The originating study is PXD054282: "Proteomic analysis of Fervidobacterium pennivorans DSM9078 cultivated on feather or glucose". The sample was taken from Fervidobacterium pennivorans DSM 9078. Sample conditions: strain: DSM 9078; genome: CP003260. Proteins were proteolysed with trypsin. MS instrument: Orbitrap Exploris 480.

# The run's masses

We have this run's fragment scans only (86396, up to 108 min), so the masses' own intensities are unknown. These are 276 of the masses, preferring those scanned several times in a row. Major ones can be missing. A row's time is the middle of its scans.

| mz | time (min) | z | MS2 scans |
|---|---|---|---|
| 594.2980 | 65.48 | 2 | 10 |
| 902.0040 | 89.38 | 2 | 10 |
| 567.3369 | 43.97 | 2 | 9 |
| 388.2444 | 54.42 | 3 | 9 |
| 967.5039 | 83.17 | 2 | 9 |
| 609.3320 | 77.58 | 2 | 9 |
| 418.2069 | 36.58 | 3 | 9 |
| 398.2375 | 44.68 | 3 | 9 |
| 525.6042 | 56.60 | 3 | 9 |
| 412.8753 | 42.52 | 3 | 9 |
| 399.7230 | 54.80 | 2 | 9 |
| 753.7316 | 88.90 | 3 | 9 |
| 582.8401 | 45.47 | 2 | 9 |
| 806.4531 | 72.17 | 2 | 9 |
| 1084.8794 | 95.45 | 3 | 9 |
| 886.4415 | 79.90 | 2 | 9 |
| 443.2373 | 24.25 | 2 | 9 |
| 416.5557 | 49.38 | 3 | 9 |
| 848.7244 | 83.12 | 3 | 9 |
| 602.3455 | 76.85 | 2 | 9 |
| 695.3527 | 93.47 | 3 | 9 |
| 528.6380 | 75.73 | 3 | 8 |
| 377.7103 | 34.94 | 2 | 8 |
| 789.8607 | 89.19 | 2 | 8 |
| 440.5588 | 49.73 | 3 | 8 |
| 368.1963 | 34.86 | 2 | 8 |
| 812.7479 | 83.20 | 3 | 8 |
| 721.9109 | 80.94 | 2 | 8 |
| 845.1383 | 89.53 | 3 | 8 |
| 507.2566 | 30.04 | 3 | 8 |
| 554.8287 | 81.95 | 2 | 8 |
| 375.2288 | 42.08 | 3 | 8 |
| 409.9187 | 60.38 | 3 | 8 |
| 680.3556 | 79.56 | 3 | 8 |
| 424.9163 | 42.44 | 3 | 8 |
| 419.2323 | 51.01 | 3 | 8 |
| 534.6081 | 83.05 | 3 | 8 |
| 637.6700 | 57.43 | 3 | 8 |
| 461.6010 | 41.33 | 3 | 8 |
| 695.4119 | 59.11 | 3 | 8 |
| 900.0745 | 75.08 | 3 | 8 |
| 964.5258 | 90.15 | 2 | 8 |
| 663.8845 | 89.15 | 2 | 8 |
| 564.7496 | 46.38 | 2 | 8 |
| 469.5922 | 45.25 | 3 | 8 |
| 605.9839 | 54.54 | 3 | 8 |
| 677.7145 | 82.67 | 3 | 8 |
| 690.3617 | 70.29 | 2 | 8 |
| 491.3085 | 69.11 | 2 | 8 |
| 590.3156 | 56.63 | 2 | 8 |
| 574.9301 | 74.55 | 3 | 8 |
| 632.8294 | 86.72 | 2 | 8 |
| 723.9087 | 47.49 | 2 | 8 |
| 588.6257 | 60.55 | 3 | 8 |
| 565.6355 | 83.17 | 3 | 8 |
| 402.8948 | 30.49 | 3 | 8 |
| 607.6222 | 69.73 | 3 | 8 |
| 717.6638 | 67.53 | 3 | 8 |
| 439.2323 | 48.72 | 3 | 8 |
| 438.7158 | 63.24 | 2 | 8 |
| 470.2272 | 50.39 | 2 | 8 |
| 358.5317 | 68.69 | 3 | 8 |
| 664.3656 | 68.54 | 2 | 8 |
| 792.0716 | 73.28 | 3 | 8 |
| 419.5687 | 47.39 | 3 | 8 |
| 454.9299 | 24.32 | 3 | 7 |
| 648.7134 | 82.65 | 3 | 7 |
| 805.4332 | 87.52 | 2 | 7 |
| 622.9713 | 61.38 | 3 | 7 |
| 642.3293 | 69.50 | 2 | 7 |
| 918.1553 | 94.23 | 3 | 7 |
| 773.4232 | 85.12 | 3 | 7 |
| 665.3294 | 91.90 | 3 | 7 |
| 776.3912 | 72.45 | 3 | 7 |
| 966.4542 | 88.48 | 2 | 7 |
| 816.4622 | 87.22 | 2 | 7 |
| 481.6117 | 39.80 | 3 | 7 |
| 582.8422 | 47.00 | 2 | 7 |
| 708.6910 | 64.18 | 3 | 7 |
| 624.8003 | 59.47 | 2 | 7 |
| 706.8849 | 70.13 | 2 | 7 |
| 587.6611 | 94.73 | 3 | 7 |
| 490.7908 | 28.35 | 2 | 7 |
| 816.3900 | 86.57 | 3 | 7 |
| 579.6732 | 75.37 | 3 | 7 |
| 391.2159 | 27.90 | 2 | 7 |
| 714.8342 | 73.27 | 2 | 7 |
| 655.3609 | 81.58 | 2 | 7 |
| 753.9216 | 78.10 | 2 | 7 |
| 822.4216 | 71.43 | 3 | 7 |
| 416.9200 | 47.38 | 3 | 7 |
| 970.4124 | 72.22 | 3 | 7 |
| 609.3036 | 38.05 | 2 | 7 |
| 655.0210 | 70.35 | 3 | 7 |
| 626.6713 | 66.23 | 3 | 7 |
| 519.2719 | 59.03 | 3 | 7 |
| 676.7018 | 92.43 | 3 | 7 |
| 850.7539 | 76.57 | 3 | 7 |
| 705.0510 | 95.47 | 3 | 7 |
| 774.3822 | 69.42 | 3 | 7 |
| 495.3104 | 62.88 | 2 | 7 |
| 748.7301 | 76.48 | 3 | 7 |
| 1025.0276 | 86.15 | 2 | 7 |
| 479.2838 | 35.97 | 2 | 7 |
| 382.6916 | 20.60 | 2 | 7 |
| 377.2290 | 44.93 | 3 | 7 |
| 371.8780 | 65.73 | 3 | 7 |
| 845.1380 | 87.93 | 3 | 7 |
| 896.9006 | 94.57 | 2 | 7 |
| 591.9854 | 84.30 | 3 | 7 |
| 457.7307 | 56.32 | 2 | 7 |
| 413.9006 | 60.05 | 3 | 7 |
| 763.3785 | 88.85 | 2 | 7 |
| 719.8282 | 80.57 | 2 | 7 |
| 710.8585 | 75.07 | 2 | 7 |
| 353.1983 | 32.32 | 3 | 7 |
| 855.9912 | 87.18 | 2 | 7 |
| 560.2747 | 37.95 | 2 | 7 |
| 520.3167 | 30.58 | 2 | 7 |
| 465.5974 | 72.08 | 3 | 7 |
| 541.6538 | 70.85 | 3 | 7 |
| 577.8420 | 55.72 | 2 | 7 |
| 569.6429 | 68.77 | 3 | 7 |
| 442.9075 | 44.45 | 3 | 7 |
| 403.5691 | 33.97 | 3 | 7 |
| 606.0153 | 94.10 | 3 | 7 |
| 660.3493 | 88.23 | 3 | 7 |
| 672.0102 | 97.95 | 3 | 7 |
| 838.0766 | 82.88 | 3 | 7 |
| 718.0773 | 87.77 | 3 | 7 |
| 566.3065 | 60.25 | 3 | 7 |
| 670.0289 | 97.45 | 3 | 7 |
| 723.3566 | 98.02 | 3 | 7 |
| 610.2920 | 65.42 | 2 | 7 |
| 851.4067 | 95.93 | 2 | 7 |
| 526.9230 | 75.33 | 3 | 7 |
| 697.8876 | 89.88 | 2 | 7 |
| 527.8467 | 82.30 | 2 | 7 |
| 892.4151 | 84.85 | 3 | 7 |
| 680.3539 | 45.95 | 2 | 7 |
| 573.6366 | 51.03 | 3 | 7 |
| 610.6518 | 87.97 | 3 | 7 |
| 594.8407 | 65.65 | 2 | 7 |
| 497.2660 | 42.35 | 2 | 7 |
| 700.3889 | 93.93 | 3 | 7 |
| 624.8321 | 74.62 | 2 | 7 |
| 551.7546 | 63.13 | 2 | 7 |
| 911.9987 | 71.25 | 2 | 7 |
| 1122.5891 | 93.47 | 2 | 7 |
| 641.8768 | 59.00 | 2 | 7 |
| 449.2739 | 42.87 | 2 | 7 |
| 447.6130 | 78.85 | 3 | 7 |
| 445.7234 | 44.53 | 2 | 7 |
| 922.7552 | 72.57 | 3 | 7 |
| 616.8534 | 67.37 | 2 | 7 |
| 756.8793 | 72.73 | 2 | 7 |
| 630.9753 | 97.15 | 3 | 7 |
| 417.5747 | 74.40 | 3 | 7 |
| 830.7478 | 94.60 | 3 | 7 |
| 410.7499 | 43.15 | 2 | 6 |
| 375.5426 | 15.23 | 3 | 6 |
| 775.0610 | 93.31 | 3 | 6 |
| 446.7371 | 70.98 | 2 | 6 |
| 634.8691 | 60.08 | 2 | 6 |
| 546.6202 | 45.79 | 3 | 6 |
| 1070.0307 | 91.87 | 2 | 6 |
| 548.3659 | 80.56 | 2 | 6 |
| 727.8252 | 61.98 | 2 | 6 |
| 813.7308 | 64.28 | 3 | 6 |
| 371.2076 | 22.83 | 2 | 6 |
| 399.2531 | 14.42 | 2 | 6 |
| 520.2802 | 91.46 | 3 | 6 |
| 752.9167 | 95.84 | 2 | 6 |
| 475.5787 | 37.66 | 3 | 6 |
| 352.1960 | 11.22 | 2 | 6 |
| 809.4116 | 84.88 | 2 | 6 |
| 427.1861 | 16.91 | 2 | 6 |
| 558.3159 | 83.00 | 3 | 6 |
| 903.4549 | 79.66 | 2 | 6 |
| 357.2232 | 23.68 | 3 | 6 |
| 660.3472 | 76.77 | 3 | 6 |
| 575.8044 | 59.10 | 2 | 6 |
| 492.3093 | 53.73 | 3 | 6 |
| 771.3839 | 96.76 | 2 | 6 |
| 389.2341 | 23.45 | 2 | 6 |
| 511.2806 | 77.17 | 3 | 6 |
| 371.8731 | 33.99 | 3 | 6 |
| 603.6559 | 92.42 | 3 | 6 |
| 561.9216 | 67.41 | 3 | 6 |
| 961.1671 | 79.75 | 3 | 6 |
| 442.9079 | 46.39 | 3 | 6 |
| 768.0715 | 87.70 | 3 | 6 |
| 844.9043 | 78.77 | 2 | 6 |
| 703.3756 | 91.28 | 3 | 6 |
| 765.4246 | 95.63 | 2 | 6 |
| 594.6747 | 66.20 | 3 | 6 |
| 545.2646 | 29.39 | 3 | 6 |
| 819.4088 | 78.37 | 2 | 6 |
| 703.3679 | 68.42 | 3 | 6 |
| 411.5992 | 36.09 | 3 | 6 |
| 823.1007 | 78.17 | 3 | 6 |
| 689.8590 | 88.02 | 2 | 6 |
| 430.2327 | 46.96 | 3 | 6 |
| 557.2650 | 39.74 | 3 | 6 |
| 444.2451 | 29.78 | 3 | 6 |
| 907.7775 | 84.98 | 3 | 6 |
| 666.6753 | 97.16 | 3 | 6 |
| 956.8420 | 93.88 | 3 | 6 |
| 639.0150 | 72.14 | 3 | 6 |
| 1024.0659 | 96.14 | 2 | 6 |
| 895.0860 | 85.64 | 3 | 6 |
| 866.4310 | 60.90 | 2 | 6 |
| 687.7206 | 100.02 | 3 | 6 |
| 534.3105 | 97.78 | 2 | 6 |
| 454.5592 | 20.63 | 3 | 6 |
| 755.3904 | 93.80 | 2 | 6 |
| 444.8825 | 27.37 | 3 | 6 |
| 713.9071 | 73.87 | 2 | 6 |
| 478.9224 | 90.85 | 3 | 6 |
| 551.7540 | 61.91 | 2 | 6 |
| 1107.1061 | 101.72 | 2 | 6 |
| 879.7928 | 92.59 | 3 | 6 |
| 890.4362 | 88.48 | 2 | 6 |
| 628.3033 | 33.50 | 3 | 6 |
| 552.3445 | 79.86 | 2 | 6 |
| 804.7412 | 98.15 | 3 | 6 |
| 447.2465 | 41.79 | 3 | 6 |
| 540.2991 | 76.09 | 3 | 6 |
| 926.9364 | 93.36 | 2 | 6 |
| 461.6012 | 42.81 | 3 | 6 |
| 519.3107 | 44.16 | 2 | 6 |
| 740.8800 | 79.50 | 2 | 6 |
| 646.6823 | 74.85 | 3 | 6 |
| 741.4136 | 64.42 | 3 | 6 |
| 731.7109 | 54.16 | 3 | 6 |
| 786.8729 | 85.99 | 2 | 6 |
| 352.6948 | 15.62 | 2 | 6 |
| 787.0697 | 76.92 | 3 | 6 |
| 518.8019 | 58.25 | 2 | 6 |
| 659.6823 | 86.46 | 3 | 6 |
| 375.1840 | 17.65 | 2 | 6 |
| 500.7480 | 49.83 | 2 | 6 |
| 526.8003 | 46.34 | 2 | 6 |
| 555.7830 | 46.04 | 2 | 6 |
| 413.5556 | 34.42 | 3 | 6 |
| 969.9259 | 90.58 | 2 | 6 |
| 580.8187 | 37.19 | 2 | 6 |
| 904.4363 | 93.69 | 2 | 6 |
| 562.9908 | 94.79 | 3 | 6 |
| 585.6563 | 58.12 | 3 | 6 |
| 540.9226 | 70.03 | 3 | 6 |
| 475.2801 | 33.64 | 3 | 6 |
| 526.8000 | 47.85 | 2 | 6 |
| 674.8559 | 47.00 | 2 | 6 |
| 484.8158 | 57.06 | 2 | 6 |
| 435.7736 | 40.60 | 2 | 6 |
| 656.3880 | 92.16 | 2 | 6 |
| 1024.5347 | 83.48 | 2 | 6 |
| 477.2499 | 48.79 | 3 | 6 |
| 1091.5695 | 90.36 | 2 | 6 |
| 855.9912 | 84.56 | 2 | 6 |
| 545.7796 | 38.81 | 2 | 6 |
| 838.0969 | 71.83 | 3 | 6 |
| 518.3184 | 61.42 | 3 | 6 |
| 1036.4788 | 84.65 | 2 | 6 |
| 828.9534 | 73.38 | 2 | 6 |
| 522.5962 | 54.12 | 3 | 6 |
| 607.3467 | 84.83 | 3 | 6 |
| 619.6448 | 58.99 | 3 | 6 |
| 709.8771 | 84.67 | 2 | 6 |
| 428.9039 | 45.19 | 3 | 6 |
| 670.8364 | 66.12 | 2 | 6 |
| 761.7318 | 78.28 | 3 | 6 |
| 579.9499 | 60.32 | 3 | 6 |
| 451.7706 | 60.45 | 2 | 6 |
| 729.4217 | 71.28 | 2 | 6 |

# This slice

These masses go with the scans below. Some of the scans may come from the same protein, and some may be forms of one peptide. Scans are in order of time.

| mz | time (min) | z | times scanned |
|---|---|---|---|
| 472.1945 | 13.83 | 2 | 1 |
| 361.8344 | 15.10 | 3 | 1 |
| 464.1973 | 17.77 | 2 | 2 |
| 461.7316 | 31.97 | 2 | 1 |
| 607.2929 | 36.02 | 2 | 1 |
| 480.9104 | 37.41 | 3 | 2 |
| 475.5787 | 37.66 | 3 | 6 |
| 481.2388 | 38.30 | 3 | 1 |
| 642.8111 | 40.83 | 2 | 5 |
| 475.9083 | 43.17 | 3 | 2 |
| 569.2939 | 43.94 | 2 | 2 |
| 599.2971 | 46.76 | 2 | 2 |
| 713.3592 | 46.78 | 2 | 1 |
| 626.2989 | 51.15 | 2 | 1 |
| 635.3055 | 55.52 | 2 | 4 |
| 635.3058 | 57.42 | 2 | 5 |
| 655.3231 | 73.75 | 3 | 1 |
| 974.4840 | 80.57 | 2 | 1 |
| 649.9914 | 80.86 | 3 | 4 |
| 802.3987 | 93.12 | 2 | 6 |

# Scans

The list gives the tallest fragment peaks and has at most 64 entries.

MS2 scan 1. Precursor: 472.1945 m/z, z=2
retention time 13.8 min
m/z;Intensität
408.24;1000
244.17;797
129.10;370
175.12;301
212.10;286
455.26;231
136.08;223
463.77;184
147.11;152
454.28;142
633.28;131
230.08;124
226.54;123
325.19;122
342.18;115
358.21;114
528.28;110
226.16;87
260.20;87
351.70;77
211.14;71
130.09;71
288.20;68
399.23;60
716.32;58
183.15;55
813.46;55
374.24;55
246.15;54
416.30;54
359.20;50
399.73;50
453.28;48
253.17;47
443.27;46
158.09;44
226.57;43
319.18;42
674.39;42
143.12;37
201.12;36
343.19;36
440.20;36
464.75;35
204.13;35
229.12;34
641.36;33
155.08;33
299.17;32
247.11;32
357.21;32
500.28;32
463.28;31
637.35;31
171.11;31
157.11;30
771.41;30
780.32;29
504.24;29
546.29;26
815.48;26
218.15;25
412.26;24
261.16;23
Possible identities:
* YM[Oxidation]EEEAR, 0.85
Assigned peaks: 175.12: y1, 136.08: immonium Y, 633.28: y5, 716.32: y6-CH4SO, 246.15: y2, 158.09: y1-NH3, 440.20: parent-CH4SO^2, 247.11: b2-CH4SO, 157.11: y1-H2O, 780.32: y6, 504.24: y4

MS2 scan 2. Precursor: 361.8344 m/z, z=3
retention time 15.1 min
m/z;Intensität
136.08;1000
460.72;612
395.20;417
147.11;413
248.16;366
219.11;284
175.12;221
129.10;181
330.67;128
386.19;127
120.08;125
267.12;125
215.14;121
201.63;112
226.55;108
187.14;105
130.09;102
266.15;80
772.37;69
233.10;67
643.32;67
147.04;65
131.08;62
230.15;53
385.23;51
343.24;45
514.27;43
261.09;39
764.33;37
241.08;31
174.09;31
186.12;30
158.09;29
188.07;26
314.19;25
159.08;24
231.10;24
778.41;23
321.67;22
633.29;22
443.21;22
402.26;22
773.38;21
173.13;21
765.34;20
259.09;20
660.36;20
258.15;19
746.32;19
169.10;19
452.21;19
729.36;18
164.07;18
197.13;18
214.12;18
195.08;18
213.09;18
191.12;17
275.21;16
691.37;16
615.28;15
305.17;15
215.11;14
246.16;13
Possible identities:
* YMEEEARR, 0.99
Assigned peaks: 136.08: immonium Y, 460.72: y7^2, 395.20: y6^2, 175.12: y1, 330.67: y5^2, 386.19: y6-H2O^2, 267.12: a2, 201.63: y3^2, 266.15: y4^2, 233.10: internal-ME-CO, 643.32: y5-NH3, 385.23: y3-NH3, 514.27: y4-NH3, 261.09: internal-ME, 241.08: internal-EE-H2O, 158.09: y1-NH3, 314.19: y2-NH3, 231.10: internal-EE-CO, 402.26: y3, 259.09: internal-EE

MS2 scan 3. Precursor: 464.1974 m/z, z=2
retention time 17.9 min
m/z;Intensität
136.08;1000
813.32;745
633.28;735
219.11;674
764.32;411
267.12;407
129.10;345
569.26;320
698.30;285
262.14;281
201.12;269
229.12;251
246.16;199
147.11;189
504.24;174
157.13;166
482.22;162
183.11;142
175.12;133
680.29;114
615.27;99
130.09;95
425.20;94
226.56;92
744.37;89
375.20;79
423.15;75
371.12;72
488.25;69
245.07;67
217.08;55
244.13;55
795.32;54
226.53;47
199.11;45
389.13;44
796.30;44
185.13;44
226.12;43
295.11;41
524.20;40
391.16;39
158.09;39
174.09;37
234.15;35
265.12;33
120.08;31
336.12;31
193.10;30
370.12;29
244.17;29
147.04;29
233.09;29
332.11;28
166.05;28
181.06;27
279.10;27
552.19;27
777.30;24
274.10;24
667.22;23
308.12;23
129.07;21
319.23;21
Against scan 1, the neutral mass is about 15.99 Da lighter. Shared peaks include that scan's y1, y2, y4 and y5. Shifted by that mass: that scan's y6 to 764.32.
Possible identities:
* YMEEEAR, 0.99
Assigned peaks: 136.08: immonium Y, 633.28: y5, 764.32: y6, 267.12: a2, 246.16: y2, 504.24: y4, 175.12: y1, 615.27: y5-H2O, 375.20: y3, 295.11: b2, 158.09: y1-NH3

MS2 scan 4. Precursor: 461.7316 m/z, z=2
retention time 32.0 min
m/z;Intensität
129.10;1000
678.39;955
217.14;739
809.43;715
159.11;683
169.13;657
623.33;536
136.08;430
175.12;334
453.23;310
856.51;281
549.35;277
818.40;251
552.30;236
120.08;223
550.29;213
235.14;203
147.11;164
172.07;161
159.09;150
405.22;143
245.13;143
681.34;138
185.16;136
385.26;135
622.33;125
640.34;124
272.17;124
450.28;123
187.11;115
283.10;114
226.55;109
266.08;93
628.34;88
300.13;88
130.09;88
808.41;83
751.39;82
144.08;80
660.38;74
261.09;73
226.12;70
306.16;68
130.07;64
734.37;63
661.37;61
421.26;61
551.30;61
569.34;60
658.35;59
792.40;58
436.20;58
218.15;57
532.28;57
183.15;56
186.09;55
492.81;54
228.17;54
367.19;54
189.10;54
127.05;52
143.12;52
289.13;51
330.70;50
Possible identities:
* NGQAVFMR, 0.99
Assigned peaks: 623.33: y5, 175.12: y1, 453.23: y3, 552.30: y4, 120.08: immonium F, 172.07: b2, 283.10: b3-NH3, 300.13: b3, 808.41: y7, 751.39: y6, 144.08: a2, 306.16: y2, 734.37: y6-NH3, 436.20: y3-NH3, 289.13: y2-NH3

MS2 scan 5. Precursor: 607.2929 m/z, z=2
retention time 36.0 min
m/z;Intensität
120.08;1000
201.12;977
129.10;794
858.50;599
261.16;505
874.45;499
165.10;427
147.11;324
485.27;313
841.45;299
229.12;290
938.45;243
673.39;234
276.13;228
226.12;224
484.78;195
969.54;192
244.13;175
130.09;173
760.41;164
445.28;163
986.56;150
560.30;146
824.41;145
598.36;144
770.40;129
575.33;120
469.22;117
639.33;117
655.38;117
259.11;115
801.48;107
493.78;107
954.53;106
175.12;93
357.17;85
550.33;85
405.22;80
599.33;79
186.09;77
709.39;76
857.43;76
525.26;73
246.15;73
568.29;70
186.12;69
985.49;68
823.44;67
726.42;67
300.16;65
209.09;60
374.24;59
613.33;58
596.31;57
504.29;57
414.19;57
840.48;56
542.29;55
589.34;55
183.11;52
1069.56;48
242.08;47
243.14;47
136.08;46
Possible identities:
* FQNGQAVFM[Oxidation]R, 0.90
Assigned peaks: 120.08: immonium F, 874.45: y8-CH4SO, 938.45: y8, 276.13: b2, 760.41: y7-CH4SO, 824.41: y7, 575.33: y5-CH4SO, 469.22: y3, 639.33: y5, 259.11: b2-NH3, 175.12: y1, 405.22: y3-CH4SO, 568.29: y4, 504.29: y4-CH4SO

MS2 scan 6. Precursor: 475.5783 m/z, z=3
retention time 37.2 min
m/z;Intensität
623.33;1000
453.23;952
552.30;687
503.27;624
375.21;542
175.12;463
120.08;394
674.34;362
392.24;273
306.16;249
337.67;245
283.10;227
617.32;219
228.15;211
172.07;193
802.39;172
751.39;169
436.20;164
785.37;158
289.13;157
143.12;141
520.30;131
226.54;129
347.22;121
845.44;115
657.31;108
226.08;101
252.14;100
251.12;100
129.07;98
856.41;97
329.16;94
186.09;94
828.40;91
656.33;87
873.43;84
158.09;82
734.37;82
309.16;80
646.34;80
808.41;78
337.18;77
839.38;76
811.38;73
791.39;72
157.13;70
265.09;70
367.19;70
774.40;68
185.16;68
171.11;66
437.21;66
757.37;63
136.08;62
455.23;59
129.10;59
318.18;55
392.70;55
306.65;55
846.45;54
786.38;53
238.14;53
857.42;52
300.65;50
Against scan 4, the neutral mass is about 502.26 Da heavier. Recurring here: that scan's y1, y2, y3, y4, y5, y6 and y7. Shifted by that mass: that scan's b2 to 674.34 (b6 here), b3 to 802.39 (b7 here).
Possible identities:
* RAFQNGQAVFMR, 0.99
Assigned peaks: 623.33: y5, 453.23: y3, 552.30: y4, 503.27: b4, 375.21: b3, 175.12: y1, 120.08: immonium F, 674.34: b6, 306.16: y2, 337.67: b6^2, 617.32: b5, 228.15: b2, 172.07: internal-NG, 802.39: b7, 751.39: y6, 436.20: y3-NH3, 785.37: b7-NH3, 289.13: y2-NH3, 143.12: internal-AV-CO, 347.22: a3, 845.44: a8, 657.31: b6-NH3, 252.14: b4^2, 856.41: b8-NH3, 329.16: b6-NH3^2, 186.09: internal-GQ, 656.33: b6-H2O, 873.43: b8, 158.09: y1-NH3, 734.37: y6-NH3, 309.16: b5^2, 646.34: a6, 808.41: y7, 791.39: y7-NH3, 774.40: a7, 171.11: internal-AV, 318.18: internal-AVF, 392.70: b7-H2O^2, 300.65: b5-NH3^2

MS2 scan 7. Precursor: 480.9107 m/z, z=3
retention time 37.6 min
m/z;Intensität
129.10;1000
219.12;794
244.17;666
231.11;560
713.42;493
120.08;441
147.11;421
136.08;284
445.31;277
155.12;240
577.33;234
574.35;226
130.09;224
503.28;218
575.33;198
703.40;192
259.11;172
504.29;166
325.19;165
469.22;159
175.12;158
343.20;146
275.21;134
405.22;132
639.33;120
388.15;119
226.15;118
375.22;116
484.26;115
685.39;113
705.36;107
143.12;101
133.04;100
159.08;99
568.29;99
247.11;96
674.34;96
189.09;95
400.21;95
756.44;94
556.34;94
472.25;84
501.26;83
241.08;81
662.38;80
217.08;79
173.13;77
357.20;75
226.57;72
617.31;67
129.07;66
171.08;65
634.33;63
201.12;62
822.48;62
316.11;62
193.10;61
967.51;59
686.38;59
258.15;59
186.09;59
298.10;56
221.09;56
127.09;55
Against scan 6, this peptide measures about 16.00 Da heavier. The peaks in common include scan 6's b3, b4, b5, b6 and y1. Shifted by that mass: that scan's y3 to 469.22, y4 to 568.29, y5 to 639.33.
Possible identities:
* RAFQNGQAVFM[Oxidation]R, 0.90
Assigned peaks: 120.08: immonium F, 503.28: b4, 575.33: y5-CH4SO, 504.29: y4-CH4SO, 469.22: y3, 175.12: y1, 405.22: y3-CH4SO, 639.33: y5, 375.22: b3, 568.29: y4, 674.34: b6, 357.20: b3-H2O, 617.31: b5

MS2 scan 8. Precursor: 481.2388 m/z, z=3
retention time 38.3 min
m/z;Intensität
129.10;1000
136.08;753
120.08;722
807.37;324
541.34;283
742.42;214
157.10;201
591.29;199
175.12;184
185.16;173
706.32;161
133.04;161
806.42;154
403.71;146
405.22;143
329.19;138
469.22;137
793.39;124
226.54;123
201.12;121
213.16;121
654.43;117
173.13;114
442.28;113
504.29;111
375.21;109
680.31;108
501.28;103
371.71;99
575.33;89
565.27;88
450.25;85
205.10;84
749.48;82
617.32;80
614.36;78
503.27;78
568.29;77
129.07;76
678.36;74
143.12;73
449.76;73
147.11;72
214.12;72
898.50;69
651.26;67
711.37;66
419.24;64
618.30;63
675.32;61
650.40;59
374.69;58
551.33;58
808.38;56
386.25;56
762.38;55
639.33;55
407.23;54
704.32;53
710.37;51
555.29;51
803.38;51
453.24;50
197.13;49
Against scan 7, the neutral mass is about 0.98 Da heavier. Recurring here: that scan's b3, b4, y1, y3, y4 and y5. Moved by the same mass: that scan's b5 to 618.30, b6 to 675.32.
Possible identities:
* RAFQN[Deamidated]GQAVFM[Oxidation]R, 0.85
Assigned peaks: 120.08: immonium F, 175.12: y1, 405.22: y3-CH4SO, 469.22: y3, 504.29: y4-CH4SO, 375.21: b3, 575.33: y5-CH4SO, 503.27: b4, 568.29: y4, 618.30: b5, 675.32: b6, 639.33: y5, 803.38: b7

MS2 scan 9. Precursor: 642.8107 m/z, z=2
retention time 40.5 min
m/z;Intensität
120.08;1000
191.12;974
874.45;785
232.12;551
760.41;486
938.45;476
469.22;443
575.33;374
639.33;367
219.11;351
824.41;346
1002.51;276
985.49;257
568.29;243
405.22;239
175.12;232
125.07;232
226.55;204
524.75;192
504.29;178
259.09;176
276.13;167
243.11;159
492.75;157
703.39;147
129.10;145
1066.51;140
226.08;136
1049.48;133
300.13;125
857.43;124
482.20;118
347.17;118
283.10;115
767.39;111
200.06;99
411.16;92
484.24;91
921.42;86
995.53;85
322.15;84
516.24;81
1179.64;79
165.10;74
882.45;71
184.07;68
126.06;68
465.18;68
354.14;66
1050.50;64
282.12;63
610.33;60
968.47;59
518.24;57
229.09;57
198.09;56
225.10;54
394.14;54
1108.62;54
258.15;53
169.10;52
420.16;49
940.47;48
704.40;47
Relative to scan 5, this peptide measures about 71.04 Da heavier. Recurring here: scan 5's y1, y3, y4, y5, y7 and y8. Moved by the same mass: that scan's b2 to 347.17 (b3 here).
Possible identities:
* AFQNGQAVFM[Oxidation]R, 0.99
Assigned peaks: 120.08: immonium F, 191.12: a2, 874.45: y8-CH4SO, 760.41: y7-CH4SO, 938.45: y8, 469.22: y3, 575.33: y5-CH4SO, 639.33: y5, 219.11: b2, 824.41: y7, 1002.51: y9-CH4SO, 568.29: y4, 405.22: y3-CH4SO, 175.12: y1, 504.29: y4-CH4SO, 276.13: internal-FQ, 243.11: internal-QN, 703.39: y6-CH4SO, 1066.51: y9, 1049.48: y9-NH3, 300.13: internal-QNG, 347.17: b3, 767.39: y6, 921.42: y8-NH3, 322.15: y2, 518.24: b5

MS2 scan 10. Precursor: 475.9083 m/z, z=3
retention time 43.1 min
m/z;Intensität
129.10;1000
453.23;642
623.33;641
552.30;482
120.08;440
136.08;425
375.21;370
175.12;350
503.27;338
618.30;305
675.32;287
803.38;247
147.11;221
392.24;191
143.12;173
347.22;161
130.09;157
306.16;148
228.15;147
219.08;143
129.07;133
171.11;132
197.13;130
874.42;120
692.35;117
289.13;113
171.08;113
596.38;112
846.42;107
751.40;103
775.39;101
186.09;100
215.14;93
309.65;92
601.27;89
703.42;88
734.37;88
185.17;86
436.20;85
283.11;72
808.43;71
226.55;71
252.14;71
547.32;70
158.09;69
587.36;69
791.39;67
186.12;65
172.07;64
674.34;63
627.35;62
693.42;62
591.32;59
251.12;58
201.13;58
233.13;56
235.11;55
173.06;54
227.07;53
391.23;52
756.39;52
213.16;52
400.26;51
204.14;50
Compared with scan 6, this peptide measures about 0.99 Da heavier. Shared peaks include scan 6's b4, b4^2, y1, y2, y3, y4, y5 and y6. Shifted by that mass, divided by the ion's charge: that scan's b5 to 618.30, b5^2 to 309.65, b6 to 675.32, b7 to 803.38, b8 to 874.42.
Possible identities:
* RAFQN[Deamidated]GQAVFMR, 0.99
Assigned peaks: 453.23: y3, 623.33: y5, 552.30: y4, 120.08: immonium F, 375.21: b3, 175.12: y1, 503.27: b4, 618.30: b5, 675.32: b6, 803.38: b7, 143.12: internal-AV-CO, 347.22: a3, 306.16: y2, 228.15: b2, 171.11: internal-AV, 874.42: b8, 289.13: y2-NH3, 846.42: a8, 751.40: y6, 775.39: a7, 186.09: internal-GQ, 309.65: b5^2, 601.27: b5-NH3, 734.37: y6-NH3, 436.20: y3-NH3, 252.14: b4^2, 158.09: y1-NH3, 791.39: y7-NH3, 173.06: internal-N[Deamidated]G

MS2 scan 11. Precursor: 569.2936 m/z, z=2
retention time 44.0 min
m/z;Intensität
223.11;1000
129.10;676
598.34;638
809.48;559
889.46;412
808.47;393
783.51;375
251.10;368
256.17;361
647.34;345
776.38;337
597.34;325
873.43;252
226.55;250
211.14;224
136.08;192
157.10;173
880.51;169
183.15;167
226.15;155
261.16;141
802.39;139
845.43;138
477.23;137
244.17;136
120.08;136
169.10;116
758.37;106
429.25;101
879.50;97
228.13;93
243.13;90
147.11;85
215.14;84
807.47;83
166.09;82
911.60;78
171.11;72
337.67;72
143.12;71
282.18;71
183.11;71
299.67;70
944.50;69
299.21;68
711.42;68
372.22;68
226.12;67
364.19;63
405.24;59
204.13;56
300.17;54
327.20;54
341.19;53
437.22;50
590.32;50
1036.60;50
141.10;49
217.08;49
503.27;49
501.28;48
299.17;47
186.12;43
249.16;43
Relative to scan 6, the neutral mass is about 287.14 Da lighter. The peaks in common include scan 6's b4, b6^2, b7 and b8. Shifted by that mass: scan 6's y3 to 166.09 (y1 here).
Possible identities:
* RAFQNGQAVF, 0.65
Assigned peaks: 873.43: b8, 802.39: b7, 845.43: a8, 120.08: immonium F, 166.09: y1, 337.67: b6^2, 437.22: b8^2, 503.27: b4

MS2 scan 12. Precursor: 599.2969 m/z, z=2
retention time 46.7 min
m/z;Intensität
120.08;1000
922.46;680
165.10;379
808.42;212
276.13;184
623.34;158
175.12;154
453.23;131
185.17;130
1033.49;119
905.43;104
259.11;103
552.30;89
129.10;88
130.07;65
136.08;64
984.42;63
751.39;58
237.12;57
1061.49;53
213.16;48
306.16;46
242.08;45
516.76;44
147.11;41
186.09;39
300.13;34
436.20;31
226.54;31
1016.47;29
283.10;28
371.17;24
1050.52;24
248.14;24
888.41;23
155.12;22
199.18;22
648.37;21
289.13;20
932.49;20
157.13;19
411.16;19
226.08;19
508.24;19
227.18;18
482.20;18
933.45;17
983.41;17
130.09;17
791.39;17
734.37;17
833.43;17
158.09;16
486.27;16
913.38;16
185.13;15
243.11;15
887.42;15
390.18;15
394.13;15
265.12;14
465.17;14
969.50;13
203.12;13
Relative to scan 5, this peptide measures about 15.99 Da lighter. Shared peaks include scan 5's b2 and y1. Moved by the same mass: scan 5's y3 to 453.23, y4 to 552.30, y5 to 623.34, y7 to 808.42, y8 to 922.46.
Possible identities:
* FQNGQAVFMR, 0.99
Assigned peaks: 120.08: immonium F, 922.46: y8, 808.42: y7, 276.13: b2, 623.34: y5, 175.12: y1, 453.23: y3, 1033.49: y9-NH3, 905.43: y8-NH3, 259.11: b2-NH3, 552.30: y4, 751.39: y6, 306.16: y2, 300.13: internal-QNG, 436.20: y3-NH3, 371.17: internal-NGQA, 1050.52: y9, 248.14: a2, 289.13: y2-NH3, 791.39: y7-NH3, 734.37: y6-NH3, 158.09: y1-NH3, 243.11: internal-QN, 390.18: b3

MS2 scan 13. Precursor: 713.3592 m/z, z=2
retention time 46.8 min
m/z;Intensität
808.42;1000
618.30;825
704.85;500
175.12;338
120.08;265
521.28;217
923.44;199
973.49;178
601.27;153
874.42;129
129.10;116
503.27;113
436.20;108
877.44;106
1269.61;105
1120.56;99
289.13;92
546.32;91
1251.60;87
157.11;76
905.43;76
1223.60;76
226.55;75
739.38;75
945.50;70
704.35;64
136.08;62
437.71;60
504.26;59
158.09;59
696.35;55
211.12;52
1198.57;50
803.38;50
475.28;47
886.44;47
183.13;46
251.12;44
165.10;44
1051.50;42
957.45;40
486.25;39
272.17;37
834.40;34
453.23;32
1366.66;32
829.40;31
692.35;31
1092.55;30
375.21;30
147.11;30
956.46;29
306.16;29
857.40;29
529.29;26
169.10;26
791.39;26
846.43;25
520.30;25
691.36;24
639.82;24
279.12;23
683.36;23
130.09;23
Same neutral mass as scan 10, at another charge, but 4 min later. Recurring here: scan 10's b3, b4, b5, b7, b8, y1, y2 and y3.
Possible identities:
* RAFQN[Deamidated]GQAVFMR, 0.99
Assigned peaks: 808.42: y7, 618.30: b5, 704.85: parent-NH3^2, 175.12: y1, 120.08: immonium F, 923.44: y8, 973.49: b9, 601.27: b5-NH3, 874.42: b8, 503.27: b4, 436.20: y3-NH3, 1269.61: y11, 1120.56: b10, 289.13: y2-NH3, 1251.60: b11, 157.11: y1-H2O, 1223.60: a11, 945.50: a9, 704.35: parent-H2O^2, 437.71: b8^2, 158.09: y1-NH3, 211.12: b2-NH3, 1198.57: y10, 803.38: b7, 475.28: a4, 251.12: internal-FM-CO, 1051.50: y9, 486.25: b4-NH3, 453.23: y3, 375.21: b3, 956.46: b9-NH3, 306.16: y2, 857.40: b8-NH3, 791.39: y7-NH3, 846.43: a8, 279.12: internal-FM

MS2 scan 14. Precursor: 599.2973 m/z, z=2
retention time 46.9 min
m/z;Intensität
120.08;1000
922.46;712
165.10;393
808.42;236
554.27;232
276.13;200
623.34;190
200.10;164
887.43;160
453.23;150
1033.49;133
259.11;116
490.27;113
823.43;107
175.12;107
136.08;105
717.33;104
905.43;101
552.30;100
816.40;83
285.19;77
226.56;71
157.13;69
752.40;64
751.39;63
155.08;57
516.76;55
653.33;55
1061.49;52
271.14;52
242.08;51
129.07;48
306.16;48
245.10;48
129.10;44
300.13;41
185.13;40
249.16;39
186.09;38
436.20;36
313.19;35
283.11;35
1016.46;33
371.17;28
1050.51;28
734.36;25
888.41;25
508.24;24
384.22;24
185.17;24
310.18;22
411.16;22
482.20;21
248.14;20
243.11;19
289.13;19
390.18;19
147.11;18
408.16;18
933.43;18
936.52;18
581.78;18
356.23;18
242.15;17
The same precursor as scan 12 and at about the same time. The peaks in common include scan 12's y2, y3, y4, y5, y6, y7, y8 and y9.
Possible identities:
* FQNGQAVFMR, 0.99
Assigned peaks: 120.08: immonium F, 922.46: y8, 808.42: y7, 276.13: b2, 623.34: y5, 200.10: internal-QA, 453.23: y3, 1033.49: y9-NH3, 259.11: b2-NH3, 175.12: y1, 905.43: y8-NH3, 552.30: y4, 751.39: y6, 306.16: y2, 300.13: internal-QNG, 436.20: y3-NH3, 371.17: internal-NGQA, 1050.51: y9, 734.36: y6-NH3, 248.14: a2, 243.11: internal-QN, 289.13: y2-NH3, 390.18: b3

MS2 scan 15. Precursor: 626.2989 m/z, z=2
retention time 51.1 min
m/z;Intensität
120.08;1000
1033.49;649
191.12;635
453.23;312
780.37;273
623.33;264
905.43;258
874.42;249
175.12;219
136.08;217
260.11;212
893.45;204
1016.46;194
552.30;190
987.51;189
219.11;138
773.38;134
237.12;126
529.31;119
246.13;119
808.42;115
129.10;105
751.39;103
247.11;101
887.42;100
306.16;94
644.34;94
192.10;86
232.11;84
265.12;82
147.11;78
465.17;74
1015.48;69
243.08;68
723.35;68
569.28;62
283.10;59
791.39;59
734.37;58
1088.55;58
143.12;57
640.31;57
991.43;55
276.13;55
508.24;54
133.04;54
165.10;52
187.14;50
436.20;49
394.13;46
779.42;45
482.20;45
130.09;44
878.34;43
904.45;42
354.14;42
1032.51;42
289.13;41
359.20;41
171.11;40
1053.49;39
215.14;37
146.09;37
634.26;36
Relative to scan 9, the neutral mass is about 33.02 Da lighter. Recurring here: scan 9's b2 and y1. Shifted by that mass: that scan's y8 to 905.43, y9 to 1033.49.
Possible identities:
* AFQN[Ammonia-loss]GQAVFMR, 0.70
Assigned peaks: 120.08: immonium F, 1033.49: y9, 191.12: a2, 453.23: y3, 623.33: y5, 905.43: y8, 175.12: y1, 1016.46: y9-NH3, 552.30: y4, 219.11: b2, 808.42: y7, 751.39: y6, 306.16: y2, 283.10: internal-QN[Ammonia-loss]G, 791.39: y7-NH3, 734.37: y6-NH3, 143.12: internal-AV-CO, 276.13: internal-FQ, 436.20: y3-NH3, 354.14: internal-N[Ammonia-loss]GQA, 289.13: y2-NH3, 171.11: internal-AV

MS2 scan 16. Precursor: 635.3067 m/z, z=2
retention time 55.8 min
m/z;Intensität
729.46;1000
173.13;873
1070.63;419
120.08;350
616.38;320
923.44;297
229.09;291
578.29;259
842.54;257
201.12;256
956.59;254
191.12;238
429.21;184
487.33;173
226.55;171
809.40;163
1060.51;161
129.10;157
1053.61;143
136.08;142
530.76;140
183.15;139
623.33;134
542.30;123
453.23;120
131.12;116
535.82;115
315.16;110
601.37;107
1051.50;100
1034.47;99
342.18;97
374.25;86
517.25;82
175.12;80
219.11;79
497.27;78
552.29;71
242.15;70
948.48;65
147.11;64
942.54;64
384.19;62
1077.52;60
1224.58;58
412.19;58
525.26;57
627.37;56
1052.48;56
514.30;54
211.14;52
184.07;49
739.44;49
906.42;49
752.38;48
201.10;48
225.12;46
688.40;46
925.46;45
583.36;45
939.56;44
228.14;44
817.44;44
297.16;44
Compared with scan 10, this peptide measures about 156.10 Da lighter. The peaks in common include that scan's y1, y3, y4 and y5. Moved by the same mass: that scan's b3 to 219.11 (b2 here).
Possible identities:
* AFQNGQ[Deamidated]AVFMR, 0.99
Assigned peaks: 120.08: immonium F, 923.44: y8, 191.12: a2, 809.40: y7, 623.33: y5, 453.23: y3, 1051.50: y9, 1034.47: y9-NH3, 175.12: y1, 219.11: b2, 552.29: y4, 906.42: y8-NH3, 752.38: y6

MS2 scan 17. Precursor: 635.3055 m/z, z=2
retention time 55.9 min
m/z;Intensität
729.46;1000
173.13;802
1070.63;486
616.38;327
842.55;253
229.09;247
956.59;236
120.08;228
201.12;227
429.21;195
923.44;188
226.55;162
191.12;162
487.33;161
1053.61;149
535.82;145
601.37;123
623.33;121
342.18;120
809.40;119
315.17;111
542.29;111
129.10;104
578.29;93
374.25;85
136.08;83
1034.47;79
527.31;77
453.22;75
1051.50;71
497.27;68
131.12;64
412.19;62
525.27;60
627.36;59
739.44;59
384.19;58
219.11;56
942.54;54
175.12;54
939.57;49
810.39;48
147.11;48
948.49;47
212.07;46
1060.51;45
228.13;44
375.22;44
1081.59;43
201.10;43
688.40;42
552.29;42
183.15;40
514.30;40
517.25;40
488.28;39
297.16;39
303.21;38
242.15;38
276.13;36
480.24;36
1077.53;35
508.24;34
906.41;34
Same precursor as scan 16 and at about the same time. Shared peaks include scan 16's b2, y1, y3, y4, y5, y7, y8 and y9.
Possible identities:
* AFQNGQ[Deamidated]AVFMR, 0.90
* AFQN[Deamidated]GQAVFMR, 0.05
Same sequence; the site is what is uncertain.
Assigned peaks under the best match: 120.08: immonium F, 923.44: y8, 191.12: a2, 623.33: y5, 809.40: y7, 1034.47: y9-NH3, 453.22: y3, 1051.50: y9, 219.11: b2, 175.12: y1, 201.10: b2-H2O, 552.29: y4, 906.41: y8-NH3

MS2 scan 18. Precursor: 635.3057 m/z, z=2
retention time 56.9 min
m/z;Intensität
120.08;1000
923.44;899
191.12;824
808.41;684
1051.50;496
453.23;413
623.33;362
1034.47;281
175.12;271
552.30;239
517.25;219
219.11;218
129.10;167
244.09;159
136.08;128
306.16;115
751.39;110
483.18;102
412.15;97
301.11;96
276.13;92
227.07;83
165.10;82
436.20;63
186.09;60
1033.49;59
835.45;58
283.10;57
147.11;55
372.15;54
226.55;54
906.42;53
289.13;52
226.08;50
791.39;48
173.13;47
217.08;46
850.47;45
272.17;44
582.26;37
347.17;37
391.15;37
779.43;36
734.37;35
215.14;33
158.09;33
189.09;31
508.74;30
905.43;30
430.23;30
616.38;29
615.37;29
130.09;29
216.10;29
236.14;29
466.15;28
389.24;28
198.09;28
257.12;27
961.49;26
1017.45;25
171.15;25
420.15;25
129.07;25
Same precursor as scan 17. A modification may sit on another residue here, which would move the fragments between the two sites. The peaks in common include scan 17's b2, y1, y3, y4, y5, y8 and y9.
Possible identities:
* AFQN[Deamidated]GQAVFMR, 0.99
Assigned peaks: 120.08: immonium F, 923.44: y8, 191.12: a2, 808.41: y7, 1051.50: y9, 453.23: y3, 623.33: y5, 1034.47: y9-NH3, 175.12: y1, 552.30: y4, 219.11: b2, 244.09: internal-QN[Deamidated], 306.16: y2, 751.39: y6, 301.11: internal-QN[Deamidated]G, 436.20: y3-NH3, 186.09: internal-GQ, 372.15: internal-N[Deamidated]GQA, 906.42: y8-NH3, 289.13: y2-NH3, 791.39: y7-NH3, 347.17: b3, 734.37: y6-NH3, 158.09: y1-NH3, 216.10: internal-QN[Deamidated]-CO, 257.12: internal-GQA

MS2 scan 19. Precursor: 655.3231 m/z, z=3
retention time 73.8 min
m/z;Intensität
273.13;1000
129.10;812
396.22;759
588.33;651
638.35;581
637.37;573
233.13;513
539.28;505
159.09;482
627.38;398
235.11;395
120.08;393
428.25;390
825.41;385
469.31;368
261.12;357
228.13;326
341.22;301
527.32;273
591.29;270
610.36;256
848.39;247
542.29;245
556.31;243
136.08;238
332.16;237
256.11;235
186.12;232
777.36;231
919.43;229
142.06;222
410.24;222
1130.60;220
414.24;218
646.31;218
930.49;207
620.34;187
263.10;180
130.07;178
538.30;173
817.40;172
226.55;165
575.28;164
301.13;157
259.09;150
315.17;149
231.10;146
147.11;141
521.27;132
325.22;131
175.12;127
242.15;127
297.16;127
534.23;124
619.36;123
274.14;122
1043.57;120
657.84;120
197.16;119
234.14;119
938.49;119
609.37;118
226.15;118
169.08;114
Possible identities:
* NWPYAW[Oxidation]SLLNDPKESK, 0.65
Assigned peaks: 273.13: a2, 129.10: y1-H2O, 588.33: y5, 159.09: immonium W, 341.22: internal-LLN, 136.08: immonium Y, 332.16: internal-PYA, 1130.60: y10, 930.49: y8, 817.40: y7, 301.13: b2, 147.11: y1, 1043.57: y9, 657.84: y11-H2O^2, 234.14: y2

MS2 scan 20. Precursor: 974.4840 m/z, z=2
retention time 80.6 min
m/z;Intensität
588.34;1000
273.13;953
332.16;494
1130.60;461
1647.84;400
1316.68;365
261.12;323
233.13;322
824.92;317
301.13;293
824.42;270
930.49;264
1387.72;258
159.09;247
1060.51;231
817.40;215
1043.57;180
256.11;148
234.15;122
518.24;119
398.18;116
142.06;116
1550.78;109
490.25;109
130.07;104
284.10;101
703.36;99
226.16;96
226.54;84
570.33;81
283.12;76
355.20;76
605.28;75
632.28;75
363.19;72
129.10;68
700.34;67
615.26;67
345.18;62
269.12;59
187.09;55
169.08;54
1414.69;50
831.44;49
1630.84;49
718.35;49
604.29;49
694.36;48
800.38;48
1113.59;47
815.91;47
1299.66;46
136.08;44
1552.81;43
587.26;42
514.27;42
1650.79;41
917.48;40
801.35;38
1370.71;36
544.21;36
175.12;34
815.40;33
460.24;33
Possible identities:
* NWPYAWSLLNDPKESK, 0.99
Assigned peaks: 588.34: y5, 273.13: a2, 332.16: internal-PYA, 1130.60: y10, 1647.84: y14, 1316.68: y11, 261.12: internal-PY, 233.13: internal-PY-CO, 824.92: y14^2 M+1, 301.13: b2, 824.42: y14^2, 930.49: y8, 1387.72: y12, 159.09: immonium W, 817.40: y7, 1043.57: y9, 234.15: y2, 518.24: internal-WPYA, 398.18: b3, 1550.78: y13, 284.10: b2-NH3, 703.36: y6, 226.16: internal-PK, 570.33: y5-H2O, 283.12: b2-H2O, 355.20: internal-PKE, 605.28: internal-PYAWS, 632.28: b5, 363.19: y3, 129.10: y1-H2O, 615.26: b5-NH3, 345.18: y3-H2O, 718.35: internal-PYAWSL, 604.29: a5, 694.36: y12^2, 800.38: y7-NH3, 1113.59: y10-NH3, 815.91: y14-NH3^2, 1299.66: y11-NH3, 136.08: immonium Y

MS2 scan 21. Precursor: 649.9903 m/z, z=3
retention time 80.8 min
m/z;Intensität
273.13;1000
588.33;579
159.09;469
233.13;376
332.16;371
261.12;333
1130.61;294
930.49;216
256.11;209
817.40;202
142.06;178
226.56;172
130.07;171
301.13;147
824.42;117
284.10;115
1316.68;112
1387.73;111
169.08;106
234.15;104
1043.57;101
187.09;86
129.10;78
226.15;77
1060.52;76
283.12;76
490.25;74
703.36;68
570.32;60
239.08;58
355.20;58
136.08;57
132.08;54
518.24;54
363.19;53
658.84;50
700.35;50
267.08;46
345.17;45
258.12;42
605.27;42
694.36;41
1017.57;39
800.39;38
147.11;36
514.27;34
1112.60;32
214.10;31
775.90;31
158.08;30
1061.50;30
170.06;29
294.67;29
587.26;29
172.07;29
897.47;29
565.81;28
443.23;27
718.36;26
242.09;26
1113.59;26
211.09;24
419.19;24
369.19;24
Same neutral mass as scan 20, at another charge and at about the same time. Shared peaks include that scan's y7, y8, y9, y10, y11, y12, y12^2 and y14^2.
Possible identities:
* NWPYAWSLLNDPKESK, 0.98
Assigned peaks: 273.13: a2, 588.33: y5, 159.09: immonium W, 233.13: internal-PY-CO, 332.16: internal-PYA, 261.12: internal-PY, 1130.61: y10, 930.49: y8, 817.40: y7, 301.13: b2, 824.42: y14^2, 284.10: b2-NH3, 1316.68: y11, 1387.73: y12, 234.15: y2, 1043.57: y9, 129.10: y1-H2O, 226.15: internal-PK, 283.12: b2-H2O, 703.36: y6, 570.32: y5-H2O, 355.20: internal-PKE, 136.08: immonium Y, 518.24: internal-WPYA, 363.19: y3, 658.84: y11^2, 345.17: y3-H2O, 258.12: internal-AW, 605.27: internal-PYAWS, 694.36: y12^2, 800.39: y7-NH3, 147.11: y1, 1112.60: y10-H2O, 775.90: y13^2, 294.67: y5^2, 565.81: y10^2, 718.36: internal-PYAWSL, 1113.59: y10-NH3

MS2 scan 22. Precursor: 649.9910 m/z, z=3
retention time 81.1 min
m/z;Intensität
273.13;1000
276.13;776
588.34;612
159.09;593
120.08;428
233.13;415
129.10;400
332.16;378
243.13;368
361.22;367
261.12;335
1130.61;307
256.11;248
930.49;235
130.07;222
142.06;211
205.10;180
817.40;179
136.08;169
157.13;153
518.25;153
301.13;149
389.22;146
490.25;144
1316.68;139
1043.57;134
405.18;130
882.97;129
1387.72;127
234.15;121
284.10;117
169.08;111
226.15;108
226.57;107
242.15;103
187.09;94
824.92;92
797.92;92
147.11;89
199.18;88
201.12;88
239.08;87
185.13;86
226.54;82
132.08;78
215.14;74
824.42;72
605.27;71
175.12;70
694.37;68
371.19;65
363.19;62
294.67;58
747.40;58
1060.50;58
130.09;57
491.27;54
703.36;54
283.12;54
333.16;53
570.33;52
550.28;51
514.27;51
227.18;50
The same precursor as scan 21 and at about the same time. The peaks in common include that scan's y7, y8, y9, y10, y11, y12, y12^2 and y14^2.
Possible identities:
* NWPYAWSLLNDPKESK, 0.99
Assigned peaks: 273.13: a2, 588.34: y5, 159.09: immonium W, 129.10: y1-H2O, 332.16: internal-PYA, 1130.61: y10, 930.49: y8, 817.40: y7, 136.08: immonium Y, 301.13: b2, 1316.68: y11, 1043.57: y9, 1387.72: y12, 234.15: y2, 284.10: b2-NH3, 824.92: y14^2 M+1, 147.11: y1, 824.42: y14^2, 605.27: internal-PYAWS, 694.37: y12^2, 363.19: y3, 294.67: y5^2, 130.09: y1-NH3, 703.36: y6, 283.12: b2-H2O, 570.33: y5-H2O

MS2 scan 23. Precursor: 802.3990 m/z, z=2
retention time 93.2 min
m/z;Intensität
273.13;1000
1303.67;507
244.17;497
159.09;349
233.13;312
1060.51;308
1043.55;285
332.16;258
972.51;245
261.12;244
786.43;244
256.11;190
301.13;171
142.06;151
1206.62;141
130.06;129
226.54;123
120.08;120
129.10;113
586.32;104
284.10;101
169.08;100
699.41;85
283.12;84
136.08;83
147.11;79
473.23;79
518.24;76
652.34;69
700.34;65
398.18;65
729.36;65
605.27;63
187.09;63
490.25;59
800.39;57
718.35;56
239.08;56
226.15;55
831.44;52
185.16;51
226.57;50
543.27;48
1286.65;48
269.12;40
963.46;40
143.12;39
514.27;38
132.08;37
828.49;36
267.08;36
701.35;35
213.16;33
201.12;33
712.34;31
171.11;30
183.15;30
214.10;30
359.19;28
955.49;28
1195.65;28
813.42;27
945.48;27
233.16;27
Against scan 21, this peptide measures about 344.17 Da lighter. Shared peaks include that scan's b2 and y1. Moved by the same mass: that scan's y5 to 244.17 (y2 here), y6 to 359.19 (y3 here), y7 to 473.23 (y4 here), y8 to 586.32 (y5 here), y9 to 699.41 (y6 here).
Possible identities:
* NWPYAWSLLNDPK, 0.99
Assigned peaks: 273.13: a2, 1303.67: y11, 244.17: y2, 159.09: immonium W, 233.13: internal-PY-CO, 1043.55: y9, 332.16: internal-PYA, 972.51: y8, 261.12: internal-PY, 786.43: y7, 301.13: b2, 1206.62: y10, 129.10: y1-H2O, 586.32: y5, 284.10: b2-NH3, 699.41: y6, 283.12: b2-H2O, 136.08: immonium Y, 147.11: y1, 473.23: y4, 518.24: internal-WPYA, 652.34: y11^2, 398.18: b3, 605.27: internal-PYAWS, 718.35: internal-PYAWSL, 226.15: y2-H2O, 201.12: internal-SL, 359.19: y3, 955.49: y8-NH3

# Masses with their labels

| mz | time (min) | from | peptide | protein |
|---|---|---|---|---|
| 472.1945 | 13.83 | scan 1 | YM[Oxidation]EEEAR | Carbohydrate ABC transporter substrate-binding protein, CUT1 family (H9UAU9) |
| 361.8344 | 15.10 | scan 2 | YMEEEARR | Carbohydrate ABC transporter substrate-binding protein, CUT1 family (H9UAU9) |
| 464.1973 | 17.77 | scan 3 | YMEEEAR | Carbohydrate ABC transporter substrate-binding protein, CUT1 family (H9UAU9) |
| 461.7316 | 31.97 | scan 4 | NGQAVFMR | Carbohydrate ABC transporter substrate-binding protein, CUT1 family (H9UAU9) |
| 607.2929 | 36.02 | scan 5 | FQNGQAVFM[Oxidation]R | Carbohydrate ABC transporter substrate-binding protein, CUT1 family (H9UAU9) |
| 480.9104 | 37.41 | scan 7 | RAFQNGQAVFM[Oxidation]R | Carbohydrate ABC transporter substrate-binding protein, CUT1 family (H9UAU9) |
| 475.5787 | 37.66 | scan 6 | RAFQNGQAVFMR | Carbohydrate ABC transporter substrate-binding protein, CUT1 family (H9UAU9) |
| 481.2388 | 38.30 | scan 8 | RAFQN[Deamidated]GQAVFM[Oxidation]R | Carbohydrate ABC transporter substrate-binding protein, CUT1 family (H9UAU9) |
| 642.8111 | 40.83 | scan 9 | AFQNGQAVFM[Oxidation]R | Carbohydrate ABC transporter substrate-binding protein, CUT1 family (H9UAU9) |
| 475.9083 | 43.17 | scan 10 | RAFQN[Deamidated]GQAVFMR | Carbohydrate ABC transporter substrate-binding protein, CUT1 family (H9UAU9) |
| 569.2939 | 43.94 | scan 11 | RAFQNGQAVF (uncertain) | Carbohydrate ABC transporter substrate-binding protein, CUT1 family (H9UAU9), if the peptide is right |
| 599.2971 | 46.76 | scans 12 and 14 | FQNGQAVFMR | Carbohydrate ABC transporter substrate-binding protein, CUT1 family (H9UAU9) |
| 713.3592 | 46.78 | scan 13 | RAFQN[Deamidated]GQAVFMR | Carbohydrate ABC transporter substrate-binding protein, CUT1 family (H9UAU9) |
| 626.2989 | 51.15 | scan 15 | AFQN[Ammonia-loss]GQAVFMR (uncertain) | Carbohydrate ABC transporter substrate-binding protein, CUT1 family (H9UAU9), if the peptide is right |
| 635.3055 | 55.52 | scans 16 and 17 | AFQNGQ[Deamidated]AVFMR | Carbohydrate ABC transporter substrate-binding protein, CUT1 family (H9UAU9) |
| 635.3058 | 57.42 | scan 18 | AFQN[Deamidated]GQAVFMR | Carbohydrate ABC transporter substrate-binding protein, CUT1 family (H9UAU9) |
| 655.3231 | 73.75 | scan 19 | NWPYAW[Oxidation]SLLNDPKESK (uncertain) | Carbohydrate ABC transporter substrate-binding protein, CUT1 family (H9UAU9), if the peptide is right |
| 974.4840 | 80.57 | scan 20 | NWPYAWSLLNDPKESK | Carbohydrate ABC transporter substrate-binding protein, CUT1 family (H9UAU9) |
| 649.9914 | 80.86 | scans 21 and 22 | NWPYAWSLLNDPKESK | Carbohydrate ABC transporter substrate-binding protein, CUT1 family (H9UAU9) |
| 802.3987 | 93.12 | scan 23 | NWPYAWSLLNDPK | Carbohydrate ABC transporter substrate-binding protein, CUT1 family (H9UAU9) |

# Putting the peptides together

- Scans 1, 2, 3, 4, 5, 6, 7, 8, 9, 10, 12, 13, 14, 16, 17, 18, 20, 21, 22 and 23: 8 peptides of Carbohydrate ABC transporter substrate-binding protein, CUT1 family (Ferpe_0504, H9UAU9). These scans cover residues 242-276 of its 416 residues. Scans 11, 15 and 19 may belong here too.